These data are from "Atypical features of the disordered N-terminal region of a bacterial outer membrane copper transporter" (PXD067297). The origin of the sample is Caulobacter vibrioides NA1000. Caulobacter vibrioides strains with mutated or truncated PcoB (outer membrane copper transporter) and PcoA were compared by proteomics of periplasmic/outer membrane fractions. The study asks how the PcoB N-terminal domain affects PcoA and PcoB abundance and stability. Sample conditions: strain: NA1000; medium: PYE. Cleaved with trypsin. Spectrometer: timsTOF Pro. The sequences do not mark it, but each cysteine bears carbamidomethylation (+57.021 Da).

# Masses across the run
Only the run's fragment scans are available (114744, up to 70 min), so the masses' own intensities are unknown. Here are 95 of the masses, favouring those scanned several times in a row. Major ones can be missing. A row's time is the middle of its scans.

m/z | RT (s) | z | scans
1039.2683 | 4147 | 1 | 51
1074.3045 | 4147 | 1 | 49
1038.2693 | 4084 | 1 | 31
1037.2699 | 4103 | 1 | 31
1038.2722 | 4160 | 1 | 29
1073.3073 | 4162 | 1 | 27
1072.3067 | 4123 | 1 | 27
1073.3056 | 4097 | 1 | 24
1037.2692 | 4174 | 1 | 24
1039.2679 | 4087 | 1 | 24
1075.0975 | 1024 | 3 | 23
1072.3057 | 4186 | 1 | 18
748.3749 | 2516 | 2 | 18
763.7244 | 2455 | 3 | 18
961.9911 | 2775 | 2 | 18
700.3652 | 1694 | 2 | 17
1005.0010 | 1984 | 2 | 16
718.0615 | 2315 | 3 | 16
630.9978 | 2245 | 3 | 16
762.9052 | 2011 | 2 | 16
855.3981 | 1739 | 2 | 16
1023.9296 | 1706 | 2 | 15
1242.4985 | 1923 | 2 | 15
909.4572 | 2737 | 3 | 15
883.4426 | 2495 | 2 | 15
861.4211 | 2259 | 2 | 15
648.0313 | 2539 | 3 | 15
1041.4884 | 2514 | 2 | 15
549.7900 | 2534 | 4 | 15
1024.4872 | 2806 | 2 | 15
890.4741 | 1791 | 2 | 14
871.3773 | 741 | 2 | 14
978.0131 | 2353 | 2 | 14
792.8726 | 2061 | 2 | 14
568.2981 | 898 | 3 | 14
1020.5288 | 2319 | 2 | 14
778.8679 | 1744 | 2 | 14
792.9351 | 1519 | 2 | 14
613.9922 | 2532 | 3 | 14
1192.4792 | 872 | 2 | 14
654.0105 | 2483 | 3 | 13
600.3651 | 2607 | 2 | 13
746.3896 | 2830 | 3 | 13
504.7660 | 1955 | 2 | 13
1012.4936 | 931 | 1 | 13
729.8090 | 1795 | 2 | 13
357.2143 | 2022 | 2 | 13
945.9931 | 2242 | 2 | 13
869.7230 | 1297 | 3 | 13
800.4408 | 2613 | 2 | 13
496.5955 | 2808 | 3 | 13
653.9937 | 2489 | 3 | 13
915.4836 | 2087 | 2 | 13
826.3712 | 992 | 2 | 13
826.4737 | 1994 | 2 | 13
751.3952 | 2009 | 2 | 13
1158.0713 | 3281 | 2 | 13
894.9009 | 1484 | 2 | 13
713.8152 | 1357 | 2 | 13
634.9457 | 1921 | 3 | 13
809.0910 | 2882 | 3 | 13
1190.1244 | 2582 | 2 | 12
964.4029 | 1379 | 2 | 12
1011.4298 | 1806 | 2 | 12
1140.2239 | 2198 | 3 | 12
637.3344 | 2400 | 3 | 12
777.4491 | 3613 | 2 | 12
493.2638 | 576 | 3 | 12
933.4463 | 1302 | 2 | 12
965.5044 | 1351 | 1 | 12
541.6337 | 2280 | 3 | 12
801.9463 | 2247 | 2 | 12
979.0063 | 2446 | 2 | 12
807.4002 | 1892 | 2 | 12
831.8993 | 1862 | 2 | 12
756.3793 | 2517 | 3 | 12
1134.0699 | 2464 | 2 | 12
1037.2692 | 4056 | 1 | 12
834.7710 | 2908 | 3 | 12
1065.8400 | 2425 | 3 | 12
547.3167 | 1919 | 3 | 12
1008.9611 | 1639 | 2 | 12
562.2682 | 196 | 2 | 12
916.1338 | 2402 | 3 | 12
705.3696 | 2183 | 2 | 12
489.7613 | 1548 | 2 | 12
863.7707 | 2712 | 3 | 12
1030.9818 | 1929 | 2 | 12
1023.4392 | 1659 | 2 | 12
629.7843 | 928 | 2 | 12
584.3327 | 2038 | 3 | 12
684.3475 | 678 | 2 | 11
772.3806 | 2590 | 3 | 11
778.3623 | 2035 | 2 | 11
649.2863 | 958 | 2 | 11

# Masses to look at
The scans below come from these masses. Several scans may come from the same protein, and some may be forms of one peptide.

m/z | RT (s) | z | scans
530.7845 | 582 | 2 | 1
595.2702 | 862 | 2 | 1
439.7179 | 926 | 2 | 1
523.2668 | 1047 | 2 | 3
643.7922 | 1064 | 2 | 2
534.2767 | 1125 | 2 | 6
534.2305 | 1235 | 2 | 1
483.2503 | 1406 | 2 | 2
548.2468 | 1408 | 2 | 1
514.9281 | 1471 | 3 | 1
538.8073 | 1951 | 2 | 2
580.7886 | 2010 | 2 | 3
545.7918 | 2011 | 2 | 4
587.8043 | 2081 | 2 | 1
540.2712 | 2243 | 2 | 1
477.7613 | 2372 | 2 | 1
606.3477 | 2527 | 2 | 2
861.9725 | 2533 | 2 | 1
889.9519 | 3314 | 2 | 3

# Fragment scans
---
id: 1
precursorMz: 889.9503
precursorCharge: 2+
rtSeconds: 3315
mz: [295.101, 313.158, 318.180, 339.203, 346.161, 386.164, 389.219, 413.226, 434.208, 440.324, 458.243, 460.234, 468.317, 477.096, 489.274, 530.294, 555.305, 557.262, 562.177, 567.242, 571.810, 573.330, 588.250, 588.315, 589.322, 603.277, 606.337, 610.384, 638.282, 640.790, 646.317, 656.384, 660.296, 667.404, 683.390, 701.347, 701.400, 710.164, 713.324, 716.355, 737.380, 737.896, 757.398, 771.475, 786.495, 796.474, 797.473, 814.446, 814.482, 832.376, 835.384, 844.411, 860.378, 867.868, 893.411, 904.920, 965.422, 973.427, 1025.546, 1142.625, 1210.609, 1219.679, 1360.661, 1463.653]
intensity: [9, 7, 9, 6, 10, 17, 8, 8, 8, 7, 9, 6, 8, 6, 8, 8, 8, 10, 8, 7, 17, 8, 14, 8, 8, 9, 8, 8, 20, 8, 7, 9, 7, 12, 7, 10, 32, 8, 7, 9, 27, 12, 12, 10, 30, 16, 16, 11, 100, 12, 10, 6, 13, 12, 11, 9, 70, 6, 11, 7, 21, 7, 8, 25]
Assigned peaks: 318.180 [b3], 389.219 [b4], 588.315 [b7], 603.277 [internal PTEFQ], 638.282 [y6], 660.296 [internal PTEFQG], 683.390 [b8-H2O], 701.400 [b8], 796.474 [b9-H2O], 797.473 [b9-H2O M+1], 814.482 [b9], 965.422 [y9]
First choice: LFGAAGALLPTEFQGAES
Probability correct: 90%

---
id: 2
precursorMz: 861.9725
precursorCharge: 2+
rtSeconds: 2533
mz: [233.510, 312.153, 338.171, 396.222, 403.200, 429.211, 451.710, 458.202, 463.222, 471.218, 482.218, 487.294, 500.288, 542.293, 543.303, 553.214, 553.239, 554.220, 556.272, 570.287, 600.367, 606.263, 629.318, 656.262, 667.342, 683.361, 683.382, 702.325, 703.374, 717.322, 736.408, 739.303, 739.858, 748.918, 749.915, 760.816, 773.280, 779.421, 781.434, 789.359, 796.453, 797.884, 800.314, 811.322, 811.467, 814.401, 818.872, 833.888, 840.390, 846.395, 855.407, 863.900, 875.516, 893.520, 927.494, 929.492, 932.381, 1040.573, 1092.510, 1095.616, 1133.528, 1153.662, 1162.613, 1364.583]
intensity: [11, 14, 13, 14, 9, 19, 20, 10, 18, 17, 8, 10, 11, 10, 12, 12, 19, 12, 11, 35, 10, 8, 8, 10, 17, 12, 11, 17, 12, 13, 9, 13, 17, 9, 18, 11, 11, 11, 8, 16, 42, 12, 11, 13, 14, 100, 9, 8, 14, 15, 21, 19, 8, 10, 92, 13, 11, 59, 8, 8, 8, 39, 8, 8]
Assigned peaks: 471.218 [b5], 500.288 [y4], 542.293 [a6], 570.287 [b6], 629.318 [y5], 683.382 [b7], 779.421 [b8-NH3], 796.453 [b8], 814.401 [y7], 927.494 [y8], 1040.573 [y9], 1153.662 [y10]
First choice: LDGANVLIIGQEPEVR
Probability correct: 90%

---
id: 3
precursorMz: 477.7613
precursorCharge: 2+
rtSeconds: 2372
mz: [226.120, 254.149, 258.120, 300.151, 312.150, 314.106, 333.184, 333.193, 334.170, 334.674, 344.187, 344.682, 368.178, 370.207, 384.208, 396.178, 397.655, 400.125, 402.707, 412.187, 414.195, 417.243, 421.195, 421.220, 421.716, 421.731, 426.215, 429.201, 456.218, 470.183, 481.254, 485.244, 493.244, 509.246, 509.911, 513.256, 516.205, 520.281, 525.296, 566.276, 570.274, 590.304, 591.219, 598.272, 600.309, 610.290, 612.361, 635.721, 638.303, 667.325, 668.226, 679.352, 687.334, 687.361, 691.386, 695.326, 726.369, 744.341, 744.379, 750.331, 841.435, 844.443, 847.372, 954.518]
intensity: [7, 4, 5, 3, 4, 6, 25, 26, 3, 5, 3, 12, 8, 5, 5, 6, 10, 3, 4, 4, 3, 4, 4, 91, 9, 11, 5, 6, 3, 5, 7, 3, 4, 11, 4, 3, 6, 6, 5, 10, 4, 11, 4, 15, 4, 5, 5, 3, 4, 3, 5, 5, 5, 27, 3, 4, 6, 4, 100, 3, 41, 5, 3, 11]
Assigned peaks: 226.120 [internal GPA], 333.193 [y2], 344.187 [y5++], 421.220 [y7++], 590.304 [y4], 687.361 [y5], 695.326 [internal PGPAWW], 744.379 [y6], 841.435 [y7], 954.518 [p]
First choice: LPGPAWWK
Probability correct: 99%

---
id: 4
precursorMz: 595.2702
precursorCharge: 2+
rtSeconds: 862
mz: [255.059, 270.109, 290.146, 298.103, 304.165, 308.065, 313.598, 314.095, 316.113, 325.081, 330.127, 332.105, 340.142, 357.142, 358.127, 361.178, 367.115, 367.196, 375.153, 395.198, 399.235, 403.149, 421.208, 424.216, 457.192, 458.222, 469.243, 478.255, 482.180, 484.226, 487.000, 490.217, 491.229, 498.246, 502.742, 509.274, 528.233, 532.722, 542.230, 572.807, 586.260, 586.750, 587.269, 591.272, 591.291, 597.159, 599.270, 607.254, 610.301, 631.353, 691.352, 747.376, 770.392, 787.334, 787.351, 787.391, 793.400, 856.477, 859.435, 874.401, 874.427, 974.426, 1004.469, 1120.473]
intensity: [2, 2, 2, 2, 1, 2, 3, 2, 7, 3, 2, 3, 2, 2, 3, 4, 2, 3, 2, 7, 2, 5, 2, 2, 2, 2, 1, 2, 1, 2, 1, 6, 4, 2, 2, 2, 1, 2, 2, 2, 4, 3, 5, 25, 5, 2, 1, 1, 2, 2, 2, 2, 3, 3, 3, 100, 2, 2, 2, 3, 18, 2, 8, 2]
Assigned peaks: 290.146 [y2], 298.103 [b3-H2O], 316.113 [b3], 361.178 [y3], 375.153 [a4], 403.149 [b4], 482.180 [b5-H2O], 490.217 [y4], 586.260 [p-H2O++], 586.750 [p-NH3++], 591.272 [y5], 599.270 [b6], 787.391 [y7], 874.427 [y8]
First choice: ADESPVTEADR
Probability correct: 99%

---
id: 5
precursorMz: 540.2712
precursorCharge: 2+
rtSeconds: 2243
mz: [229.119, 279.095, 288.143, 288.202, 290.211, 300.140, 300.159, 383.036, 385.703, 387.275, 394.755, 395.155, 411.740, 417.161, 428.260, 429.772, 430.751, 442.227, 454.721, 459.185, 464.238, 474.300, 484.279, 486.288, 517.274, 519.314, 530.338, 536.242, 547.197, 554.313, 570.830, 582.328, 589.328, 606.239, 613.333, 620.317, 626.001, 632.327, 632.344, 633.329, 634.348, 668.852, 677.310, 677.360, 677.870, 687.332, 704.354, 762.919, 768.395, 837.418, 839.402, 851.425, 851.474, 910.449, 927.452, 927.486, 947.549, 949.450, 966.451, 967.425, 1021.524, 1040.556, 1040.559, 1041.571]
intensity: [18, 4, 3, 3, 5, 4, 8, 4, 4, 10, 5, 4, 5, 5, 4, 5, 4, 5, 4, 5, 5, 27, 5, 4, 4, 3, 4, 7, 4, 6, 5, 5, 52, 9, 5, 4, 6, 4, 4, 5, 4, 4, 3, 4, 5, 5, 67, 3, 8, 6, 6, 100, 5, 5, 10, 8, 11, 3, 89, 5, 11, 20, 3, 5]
Assigned peaks: 229.119 [b2], 288.202 [y2], 387.275 [y3], 417.161 [internal DDSV], 474.300 [y4], 589.328 [y5], 606.239 [b5], 687.332 [y6-NH3], 704.354 [y6], 851.425 [y7], 966.451 [y8]
First choice: LDFDDSVLR
Probability correct: 99%

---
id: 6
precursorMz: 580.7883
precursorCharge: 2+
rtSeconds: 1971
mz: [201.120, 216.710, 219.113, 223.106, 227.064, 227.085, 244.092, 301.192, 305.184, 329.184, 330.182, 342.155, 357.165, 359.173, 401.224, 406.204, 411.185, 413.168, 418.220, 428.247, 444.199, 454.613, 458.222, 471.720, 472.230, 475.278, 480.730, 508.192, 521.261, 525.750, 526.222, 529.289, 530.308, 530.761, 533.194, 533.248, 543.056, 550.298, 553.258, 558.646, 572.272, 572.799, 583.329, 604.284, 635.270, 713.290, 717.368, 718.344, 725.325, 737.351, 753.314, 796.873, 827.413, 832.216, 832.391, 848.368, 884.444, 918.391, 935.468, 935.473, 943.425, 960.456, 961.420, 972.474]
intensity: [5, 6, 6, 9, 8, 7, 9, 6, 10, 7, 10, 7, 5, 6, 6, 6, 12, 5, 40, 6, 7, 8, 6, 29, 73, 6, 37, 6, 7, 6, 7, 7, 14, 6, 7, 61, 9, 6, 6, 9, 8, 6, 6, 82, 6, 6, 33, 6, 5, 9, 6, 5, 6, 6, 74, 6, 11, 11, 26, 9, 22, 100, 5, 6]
Assigned peaks: 244.092 [internal QD], 329.184 [b3], 418.220 [y3], 471.720 [y8-H2O++], 480.730 [y8++], 521.261 [y9-H2O++], 533.248 [y4], 572.272 [p-NH3++], 604.284 [y5], 717.368 [y6], 832.391 [y7], 943.425 [y8-NH3], 960.456 [y8]
First choice: TVQDLADWGR
Probability correct: 99%

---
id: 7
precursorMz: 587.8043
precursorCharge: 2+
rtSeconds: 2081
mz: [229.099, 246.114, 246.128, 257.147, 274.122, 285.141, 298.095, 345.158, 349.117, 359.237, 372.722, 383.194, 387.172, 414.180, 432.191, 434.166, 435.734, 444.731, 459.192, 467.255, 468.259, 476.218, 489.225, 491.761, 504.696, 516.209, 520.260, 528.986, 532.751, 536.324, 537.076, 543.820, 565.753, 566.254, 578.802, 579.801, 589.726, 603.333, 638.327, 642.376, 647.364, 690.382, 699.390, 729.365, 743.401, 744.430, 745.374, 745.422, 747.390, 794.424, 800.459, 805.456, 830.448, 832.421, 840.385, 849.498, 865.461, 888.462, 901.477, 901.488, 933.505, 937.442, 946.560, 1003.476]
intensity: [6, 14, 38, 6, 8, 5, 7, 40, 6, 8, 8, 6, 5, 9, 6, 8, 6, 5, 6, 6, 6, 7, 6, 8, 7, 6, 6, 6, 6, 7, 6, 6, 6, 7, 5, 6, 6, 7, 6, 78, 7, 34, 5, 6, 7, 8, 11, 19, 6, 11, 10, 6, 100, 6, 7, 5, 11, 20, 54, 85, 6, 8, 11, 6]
Assigned peaks: 246.128 [a2], 274.122 [b2], 345.158 [b3], 359.237 [y3], 414.180 [b4-H2O], 432.191 [b4], 468.259 [internal PWIA], 578.802 [p-H2O++], 642.376 [y5], 830.448 [y7], 901.488 [y8]
First choice: CLASTPWIAR
Probability correct: 99%

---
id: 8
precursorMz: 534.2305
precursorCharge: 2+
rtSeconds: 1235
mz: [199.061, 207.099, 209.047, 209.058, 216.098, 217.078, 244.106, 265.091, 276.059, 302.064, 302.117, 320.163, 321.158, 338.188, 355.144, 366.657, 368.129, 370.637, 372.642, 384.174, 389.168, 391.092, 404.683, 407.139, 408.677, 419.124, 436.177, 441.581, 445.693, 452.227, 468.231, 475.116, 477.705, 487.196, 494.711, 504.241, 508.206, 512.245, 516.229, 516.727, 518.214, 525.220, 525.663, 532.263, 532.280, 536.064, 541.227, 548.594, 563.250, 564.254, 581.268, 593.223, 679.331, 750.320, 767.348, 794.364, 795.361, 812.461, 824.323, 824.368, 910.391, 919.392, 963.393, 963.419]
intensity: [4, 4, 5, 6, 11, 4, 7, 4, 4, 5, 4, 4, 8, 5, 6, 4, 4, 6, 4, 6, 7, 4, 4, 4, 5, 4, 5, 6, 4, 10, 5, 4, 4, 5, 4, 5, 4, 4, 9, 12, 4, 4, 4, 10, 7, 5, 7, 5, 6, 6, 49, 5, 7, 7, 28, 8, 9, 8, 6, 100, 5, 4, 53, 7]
Assigned peaks: 216.098 [a2], 244.106 [internal GW], 321.158 [y2-NH3], 338.188 [y2], 384.174 [y5++], 452.227 [y3], 487.196 [b4], 525.220 [p-H2O++], 563.250 [y4-H2O], 581.268 [y4], 750.320 [y5-NH3], 767.348 [y5], 824.368 [y6]
First choice: NEGWENYR
Probability correct: 99%

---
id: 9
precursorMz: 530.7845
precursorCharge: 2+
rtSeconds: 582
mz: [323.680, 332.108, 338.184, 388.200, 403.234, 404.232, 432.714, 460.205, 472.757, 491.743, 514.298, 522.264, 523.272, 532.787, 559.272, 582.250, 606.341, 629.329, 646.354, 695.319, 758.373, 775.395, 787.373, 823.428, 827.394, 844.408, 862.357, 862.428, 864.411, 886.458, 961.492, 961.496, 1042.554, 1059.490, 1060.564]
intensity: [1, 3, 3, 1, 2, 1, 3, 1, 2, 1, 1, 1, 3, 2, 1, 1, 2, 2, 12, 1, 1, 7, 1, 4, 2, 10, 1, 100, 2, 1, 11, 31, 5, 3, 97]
Assigned peaks: 323.680 [y5++], 332.108 [internal SED], 388.200 [y6++], 403.234 [y3], 460.205 [internal SEDK], 514.298 [y4-NH3], 629.329 [y5-NH3], 646.354 [y5], 758.373 [y6-NH3], 775.395 [y6], 862.428 [y7], 886.458 [b8], 961.496 [y8], 1060.564 [p]
First choice: VVSEDKVER
Probability correct: 99%

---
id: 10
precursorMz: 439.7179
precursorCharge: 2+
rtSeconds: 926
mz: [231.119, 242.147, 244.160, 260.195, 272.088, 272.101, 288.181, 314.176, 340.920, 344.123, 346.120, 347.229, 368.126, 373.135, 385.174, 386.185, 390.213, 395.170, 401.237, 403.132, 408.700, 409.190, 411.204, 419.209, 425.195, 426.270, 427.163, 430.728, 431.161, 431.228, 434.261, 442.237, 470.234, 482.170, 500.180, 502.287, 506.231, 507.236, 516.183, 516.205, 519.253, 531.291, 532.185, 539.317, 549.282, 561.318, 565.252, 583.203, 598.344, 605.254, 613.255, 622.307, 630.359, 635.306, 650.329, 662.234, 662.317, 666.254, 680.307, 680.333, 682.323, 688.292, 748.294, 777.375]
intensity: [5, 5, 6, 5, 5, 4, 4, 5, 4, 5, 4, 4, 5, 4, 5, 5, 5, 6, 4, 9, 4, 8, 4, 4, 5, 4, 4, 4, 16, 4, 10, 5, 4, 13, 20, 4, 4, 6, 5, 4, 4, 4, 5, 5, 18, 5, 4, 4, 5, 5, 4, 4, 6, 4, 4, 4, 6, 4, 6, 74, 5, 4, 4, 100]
Assigned peaks: 260.195 [y2], 347.229 [y3], 427.163 [b4-H2O], 431.161 [internal PMDS], 434.261 [y4], 549.282 [y5], 662.317 [y6-H2O], 680.333 [y6], 777.375 [y7]
First choice: TPMDSSIK
Probability correct: 99%

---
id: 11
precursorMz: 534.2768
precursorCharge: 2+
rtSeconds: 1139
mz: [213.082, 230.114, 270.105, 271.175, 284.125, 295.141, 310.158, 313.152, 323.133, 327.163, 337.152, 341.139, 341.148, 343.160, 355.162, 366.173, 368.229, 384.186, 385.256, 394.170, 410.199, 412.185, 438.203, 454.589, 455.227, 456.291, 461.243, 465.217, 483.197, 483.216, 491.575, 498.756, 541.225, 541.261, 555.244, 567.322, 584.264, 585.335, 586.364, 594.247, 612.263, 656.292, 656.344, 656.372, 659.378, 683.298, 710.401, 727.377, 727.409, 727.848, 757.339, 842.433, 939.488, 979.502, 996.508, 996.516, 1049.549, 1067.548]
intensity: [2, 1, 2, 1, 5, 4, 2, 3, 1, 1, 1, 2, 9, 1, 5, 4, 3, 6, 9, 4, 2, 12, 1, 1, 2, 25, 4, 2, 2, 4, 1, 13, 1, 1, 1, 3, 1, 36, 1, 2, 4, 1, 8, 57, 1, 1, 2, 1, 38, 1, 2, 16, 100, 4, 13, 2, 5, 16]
Assigned peaks: 271.175 [y2-NH3], 284.125 [internal PDA], 313.152 [a4], 323.133 [b4-H2O], 341.148 [b4], 343.160 [internal AAEA], 355.162 [internal PDAA], 368.229 [y3-NH3], 384.186 [a5], 385.256 [y3], 394.170 [b5-H2O], 412.185 [b5], 455.227 [a6], 456.291 [y4], 461.243 [y9-H2O++], 483.216 [b6], 498.756 [y10++], 555.244 [internal PDAAEA], 567.322 [y5-H2O], 584.264 [a7], 585.335 [y5], 594.247 [b7-H2O], 612.263 [b7], 656.372 [y6], 683.298 [b8], 727.409 [y7], 842.433 [y8], 939.488 [y9], 996.508 [y10], 1067.548 [p]
First choice: AGPDAAEAPIR
Probability correct: 99%

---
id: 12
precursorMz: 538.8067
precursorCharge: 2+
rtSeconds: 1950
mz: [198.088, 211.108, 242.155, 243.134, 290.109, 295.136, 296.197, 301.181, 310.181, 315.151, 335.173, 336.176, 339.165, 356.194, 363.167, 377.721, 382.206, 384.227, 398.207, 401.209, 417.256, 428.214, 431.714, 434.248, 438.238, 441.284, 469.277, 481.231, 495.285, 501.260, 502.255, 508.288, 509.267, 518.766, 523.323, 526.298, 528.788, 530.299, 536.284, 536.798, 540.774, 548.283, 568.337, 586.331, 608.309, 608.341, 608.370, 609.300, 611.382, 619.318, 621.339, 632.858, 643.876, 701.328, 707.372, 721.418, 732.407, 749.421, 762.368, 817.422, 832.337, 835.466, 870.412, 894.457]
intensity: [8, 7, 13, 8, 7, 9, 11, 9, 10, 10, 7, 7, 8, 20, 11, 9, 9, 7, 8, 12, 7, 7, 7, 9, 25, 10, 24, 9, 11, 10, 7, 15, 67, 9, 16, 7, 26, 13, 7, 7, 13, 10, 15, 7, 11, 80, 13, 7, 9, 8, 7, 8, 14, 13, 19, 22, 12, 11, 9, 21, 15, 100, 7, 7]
Assigned peaks: 242.155 [b3], 310.181 [y2], 339.165 [b4-NH3], 356.194 [b4], 363.167 [internal AGAY], 438.238 [y4], 441.284 [a5], 469.277 [b5], 509.267 [y5], 530.299 [p-NH3++], 568.337 [b6], 608.341 [y6], 721.418 [y7], 749.421 [b9-H2O], 835.466 [y8]
First choice: AGLNIVAGAYK
Probability correct: 99%

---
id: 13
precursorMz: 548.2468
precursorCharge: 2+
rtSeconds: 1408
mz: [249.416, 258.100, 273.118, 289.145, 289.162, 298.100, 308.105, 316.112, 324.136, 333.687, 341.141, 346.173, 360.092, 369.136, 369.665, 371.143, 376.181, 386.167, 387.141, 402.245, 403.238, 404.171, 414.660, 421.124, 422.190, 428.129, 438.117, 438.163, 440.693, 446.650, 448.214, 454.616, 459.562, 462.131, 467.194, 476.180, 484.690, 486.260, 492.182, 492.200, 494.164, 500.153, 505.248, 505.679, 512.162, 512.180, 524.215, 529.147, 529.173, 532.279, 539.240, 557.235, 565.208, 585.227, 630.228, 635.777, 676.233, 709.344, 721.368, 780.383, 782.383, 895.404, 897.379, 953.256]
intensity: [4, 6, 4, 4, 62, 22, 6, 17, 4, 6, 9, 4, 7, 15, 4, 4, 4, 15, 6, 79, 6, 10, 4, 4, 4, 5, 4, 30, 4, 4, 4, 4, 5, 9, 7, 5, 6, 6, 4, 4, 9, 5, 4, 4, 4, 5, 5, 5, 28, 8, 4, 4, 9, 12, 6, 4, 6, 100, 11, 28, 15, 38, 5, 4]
Assigned peaks: 289.162 [y3], 298.100 [b3-H2O], 308.105 [internal CF], 316.112 [b3], 369.136 [b4-H2O], 402.245 [y4], 448.214 [y8++], 529.173 [b5-H2O], 532.279 [y5-NH3], 539.240 [p-H2O++], 676.233 [b6-H2O], 709.344 [y6], 780.383 [y7], 895.404 [y8]
First choice: EADACFIGGR
Probability correct: 99%

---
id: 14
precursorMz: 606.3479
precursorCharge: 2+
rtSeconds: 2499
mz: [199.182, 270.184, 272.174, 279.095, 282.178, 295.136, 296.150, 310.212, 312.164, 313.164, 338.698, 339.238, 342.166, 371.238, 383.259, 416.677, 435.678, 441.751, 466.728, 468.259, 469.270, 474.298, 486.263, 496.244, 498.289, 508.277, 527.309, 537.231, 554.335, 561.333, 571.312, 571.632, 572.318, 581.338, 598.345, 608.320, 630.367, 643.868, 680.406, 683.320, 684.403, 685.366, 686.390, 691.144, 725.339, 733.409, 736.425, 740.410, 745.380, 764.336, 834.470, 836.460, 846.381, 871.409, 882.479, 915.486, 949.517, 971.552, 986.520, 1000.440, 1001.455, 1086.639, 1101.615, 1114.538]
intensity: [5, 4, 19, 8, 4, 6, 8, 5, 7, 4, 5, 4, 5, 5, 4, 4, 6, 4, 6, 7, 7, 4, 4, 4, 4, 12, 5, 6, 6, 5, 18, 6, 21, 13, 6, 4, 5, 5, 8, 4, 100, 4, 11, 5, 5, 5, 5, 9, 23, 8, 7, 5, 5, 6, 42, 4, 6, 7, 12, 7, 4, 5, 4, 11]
Assigned peaks: no ion series assigned
First choice: no reliable match

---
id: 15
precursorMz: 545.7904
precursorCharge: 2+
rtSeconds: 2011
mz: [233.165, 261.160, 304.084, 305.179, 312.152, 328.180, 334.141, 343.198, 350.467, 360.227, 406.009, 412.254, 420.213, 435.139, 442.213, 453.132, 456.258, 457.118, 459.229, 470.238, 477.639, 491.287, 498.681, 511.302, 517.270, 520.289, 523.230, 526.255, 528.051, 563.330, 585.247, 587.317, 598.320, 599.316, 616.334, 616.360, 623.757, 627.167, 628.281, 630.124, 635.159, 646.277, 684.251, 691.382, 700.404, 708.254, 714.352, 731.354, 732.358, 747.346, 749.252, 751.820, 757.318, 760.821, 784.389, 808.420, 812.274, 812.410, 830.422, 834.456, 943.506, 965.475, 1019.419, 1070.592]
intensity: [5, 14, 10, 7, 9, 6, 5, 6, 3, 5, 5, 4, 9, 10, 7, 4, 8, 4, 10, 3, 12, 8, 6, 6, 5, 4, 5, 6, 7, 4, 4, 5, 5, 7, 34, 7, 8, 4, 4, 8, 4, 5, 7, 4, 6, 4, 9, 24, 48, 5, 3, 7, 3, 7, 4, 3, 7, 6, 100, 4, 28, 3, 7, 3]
Assigned peaks: 233.165 [a2], 261.160 [b2], 305.179 [y3], 312.152 [internal VDP], 360.227 [b3], 420.213 [y4], 598.320 [y6-H2O], 616.334 [y6], 731.354 [y7], 812.410 [y8-H2O], 830.422 [y8], 943.506 [y9]
First choice: FLVDPVDGTK
Probability correct: 99%

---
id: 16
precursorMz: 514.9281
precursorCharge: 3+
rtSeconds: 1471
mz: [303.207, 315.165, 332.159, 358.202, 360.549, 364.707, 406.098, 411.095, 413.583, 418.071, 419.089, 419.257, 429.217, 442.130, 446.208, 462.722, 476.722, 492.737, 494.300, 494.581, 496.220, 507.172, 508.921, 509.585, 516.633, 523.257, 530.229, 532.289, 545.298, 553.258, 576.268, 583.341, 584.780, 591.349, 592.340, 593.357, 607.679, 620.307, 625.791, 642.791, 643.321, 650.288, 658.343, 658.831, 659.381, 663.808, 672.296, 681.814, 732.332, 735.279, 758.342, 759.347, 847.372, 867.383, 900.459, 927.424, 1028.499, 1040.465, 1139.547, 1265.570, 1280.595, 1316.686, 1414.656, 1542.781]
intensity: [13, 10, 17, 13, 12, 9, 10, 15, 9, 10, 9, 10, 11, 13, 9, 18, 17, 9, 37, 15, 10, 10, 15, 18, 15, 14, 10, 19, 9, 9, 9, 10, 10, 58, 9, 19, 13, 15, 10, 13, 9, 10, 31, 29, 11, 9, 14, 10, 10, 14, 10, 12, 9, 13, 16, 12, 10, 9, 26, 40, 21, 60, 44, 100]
Assigned peaks: 332.159 [internal PFS], 364.707 [y6++], 476.722 [b8++], 494.300 [y4], 508.921 [p-H2O+++], 591.349 [y5], 643.321 [b5], 663.808 [y11-NH3++], 758.342 [b6], 900.459 [y8], 1028.499 [y9], 1139.547 [y10-H2O], 1265.570 [b11-H2O], 1414.656 [y12]
First choice: KAWEQDGHPFSIK
Probability correct: 99%

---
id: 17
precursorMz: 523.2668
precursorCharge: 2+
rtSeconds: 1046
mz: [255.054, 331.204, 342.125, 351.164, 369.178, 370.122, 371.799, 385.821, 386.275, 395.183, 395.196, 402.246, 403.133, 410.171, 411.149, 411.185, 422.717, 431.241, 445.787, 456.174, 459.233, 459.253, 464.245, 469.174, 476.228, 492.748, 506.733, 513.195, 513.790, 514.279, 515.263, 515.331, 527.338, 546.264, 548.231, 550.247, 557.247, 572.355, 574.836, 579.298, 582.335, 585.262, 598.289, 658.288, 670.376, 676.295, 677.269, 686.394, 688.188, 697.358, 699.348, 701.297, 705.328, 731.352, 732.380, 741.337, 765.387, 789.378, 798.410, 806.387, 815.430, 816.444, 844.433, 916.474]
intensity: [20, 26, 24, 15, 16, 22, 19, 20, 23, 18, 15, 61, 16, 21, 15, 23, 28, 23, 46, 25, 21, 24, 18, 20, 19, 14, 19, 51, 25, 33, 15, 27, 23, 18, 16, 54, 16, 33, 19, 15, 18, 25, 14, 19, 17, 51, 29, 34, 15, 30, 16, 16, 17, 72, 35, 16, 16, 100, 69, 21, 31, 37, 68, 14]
Assigned peaks: 331.204 [y3], 342.125 [b3-H2O], 402.246 [y4], 456.174 [b4-H2O], 513.195 [b5-H2O], 515.331 [y5], 572.355 [y6], 686.394 [y7], 798.410 [y8-NH3], 815.430 [y8], 916.474 [y9]
First choice: ETENGLAGVR
Probability correct: 99%

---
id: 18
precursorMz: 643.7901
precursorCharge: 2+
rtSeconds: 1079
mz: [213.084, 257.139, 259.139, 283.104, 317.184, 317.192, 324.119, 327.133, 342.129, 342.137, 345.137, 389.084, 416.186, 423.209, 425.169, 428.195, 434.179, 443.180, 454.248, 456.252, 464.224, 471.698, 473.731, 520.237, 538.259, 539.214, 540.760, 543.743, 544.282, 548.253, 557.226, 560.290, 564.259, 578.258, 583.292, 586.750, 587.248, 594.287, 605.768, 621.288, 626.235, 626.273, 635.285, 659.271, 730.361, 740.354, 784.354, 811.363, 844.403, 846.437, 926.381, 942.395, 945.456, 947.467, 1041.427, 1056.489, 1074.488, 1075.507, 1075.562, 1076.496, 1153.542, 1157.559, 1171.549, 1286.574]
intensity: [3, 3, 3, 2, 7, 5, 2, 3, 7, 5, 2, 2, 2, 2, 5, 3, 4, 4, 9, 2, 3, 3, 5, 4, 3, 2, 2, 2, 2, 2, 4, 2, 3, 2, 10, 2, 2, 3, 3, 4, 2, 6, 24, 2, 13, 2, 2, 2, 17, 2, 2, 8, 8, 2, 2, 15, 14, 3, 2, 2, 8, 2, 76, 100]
Assigned peaks: 213.084 [b2], 317.192 [y3], 324.119 [b3-H2O], 342.129 [b3], 345.137 [internal ETN], 425.169 [b4-H2O], 443.180 [b4], 454.248 [y4], 464.224 [y8-H2O++], 539.214 [b5-H2O], 557.226 [b5], 583.292 [y5], 635.285 [p-NH3++], 730.361 [y6], 844.403 [y7], 945.456 [y8], 1041.427 [b9], 1056.489 [y9-H2O], 1074.488 [y9], 1153.542 [y10-H2O], 1171.549 [y10], 1286.574 [p]
First choice: DPETNFEHAAR
Probability correct: 99%

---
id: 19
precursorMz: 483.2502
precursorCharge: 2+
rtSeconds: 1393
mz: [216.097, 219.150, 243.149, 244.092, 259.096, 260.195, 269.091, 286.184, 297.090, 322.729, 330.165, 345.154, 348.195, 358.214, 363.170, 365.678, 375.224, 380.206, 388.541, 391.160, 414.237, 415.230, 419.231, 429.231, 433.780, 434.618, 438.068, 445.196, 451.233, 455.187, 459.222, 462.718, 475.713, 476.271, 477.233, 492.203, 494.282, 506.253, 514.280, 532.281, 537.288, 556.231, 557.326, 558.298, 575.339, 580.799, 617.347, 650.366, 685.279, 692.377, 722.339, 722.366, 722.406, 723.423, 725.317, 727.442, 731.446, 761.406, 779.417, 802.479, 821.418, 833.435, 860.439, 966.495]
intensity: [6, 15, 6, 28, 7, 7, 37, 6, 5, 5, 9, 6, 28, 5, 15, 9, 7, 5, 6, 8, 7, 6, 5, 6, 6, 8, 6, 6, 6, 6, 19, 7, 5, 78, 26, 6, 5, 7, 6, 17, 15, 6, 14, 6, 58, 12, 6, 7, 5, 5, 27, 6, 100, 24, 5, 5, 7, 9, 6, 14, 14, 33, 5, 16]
Assigned peaks: 216.097 [a2], 244.092 [b2], 330.165 [internal VTE], 363.170 [a3], 375.224 [y3], 391.160 [b3], 429.231 [internal VTEV], 476.271 [y4], 477.233 [internal FVTE], 557.326 [y5-H2O], 575.339 [y5], 722.406 [y6], 833.435 [y7-NH3]
First choice: DQFVTEVK
Probability correct: 98%

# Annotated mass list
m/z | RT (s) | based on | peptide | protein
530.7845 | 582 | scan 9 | VVSEDKVER | NAD(P)H:FMN oxidoreductase family protein (A0A0H3C7J6)
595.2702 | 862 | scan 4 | ADESPVTEADR | cysQ
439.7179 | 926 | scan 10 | TPMDSSIK | cysQ
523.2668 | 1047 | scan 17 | ETENGLAGVR | GumN superfamily protein (A0A0H3C4G8)
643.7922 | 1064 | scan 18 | DPETNFEHAAR | NAD(P)H:FMN oxidoreductase family protein (A0A0H3C7J6)
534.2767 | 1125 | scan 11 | AGPDAAEAPIR | cysQ
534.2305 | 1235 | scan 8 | NEGWENYR | NAD(P)H:FMN oxidoreductase family protein (A0A0H3C7J6)
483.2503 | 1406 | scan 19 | DQFVTEVK | NAD(P)H:FMN oxidoreductase family protein (A0A0H3C7J6)
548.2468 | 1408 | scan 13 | EADACFIGGR | Alkanesulfonate monooxygenase (A0A0H3C8Y1)
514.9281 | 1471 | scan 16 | KAWEQDGHPFSIK | STAS domain protein (A0A0H3C3R0)
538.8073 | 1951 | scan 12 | AGLNIVAGAYK | Alkanesulfonate monooxygenase (A0A0H3C8Y1)
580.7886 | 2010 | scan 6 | TVQDLADWGR | cysQ
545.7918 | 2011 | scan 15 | FLVDPVDGTK | cysQ
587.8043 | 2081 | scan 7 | CLASTPWIAR | GumN superfamily protein (A0A0H3C4G8)
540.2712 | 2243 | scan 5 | LDFDDSVLR | GumN superfamily protein (A0A0H3C4G8)
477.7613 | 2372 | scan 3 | LPGPAWWK | GumN superfamily protein (A0A0H3C4G8)
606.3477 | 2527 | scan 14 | no label | -
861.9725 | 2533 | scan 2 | LDGANVLIIGQEPEVR | GumN superfamily protein (A0A0H3C4G8)
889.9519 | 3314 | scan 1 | LFGAAGALLPTEFQGAES | STAS domain protein (A0A0H3C3R0)

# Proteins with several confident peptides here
- Scans 1 and 16: 2 peptides of STAS domain protein (CCNA_00440, A0A0H3C3R0). These scans cover residues 54-66 and 78-95 of its 95 residues.
- Scans 2, 3, 5, 7 and 17: 5 peptides of GumN superfamily protein (CCNA_00732, A0A0H3C4G8). These scans cover residues 75-82, 103-111, 114-129, 255-264 and 288-297 of its 350 residues.
- Scans 4, 6, 10, 11 and 15: 5 peptides of 3'(2'),5'-bisphosphate nucleotidase CysQ (cysQ, A0A0H3CCK9). These scans cover residues 7-16, 43-53, 92-101, 147-157 and 192-199 of its 265 residues.
- Scans 8, 9, 18 and 19: 4 peptides of NAD(P)H:FMN oxidoreductase family protein (CCNA_01516, A0A0H3C7J6). These scans cover residues 20-28, 104-111, 122-132 and 203-210 of its 210 residues.
- Scans 12 and 13: 2 peptides of Alkanesulfonate monooxygenase (CCNA_01227, A0A0H3C8Y1). These scans cover residues 121-131 and 211-220 of its 355 residues.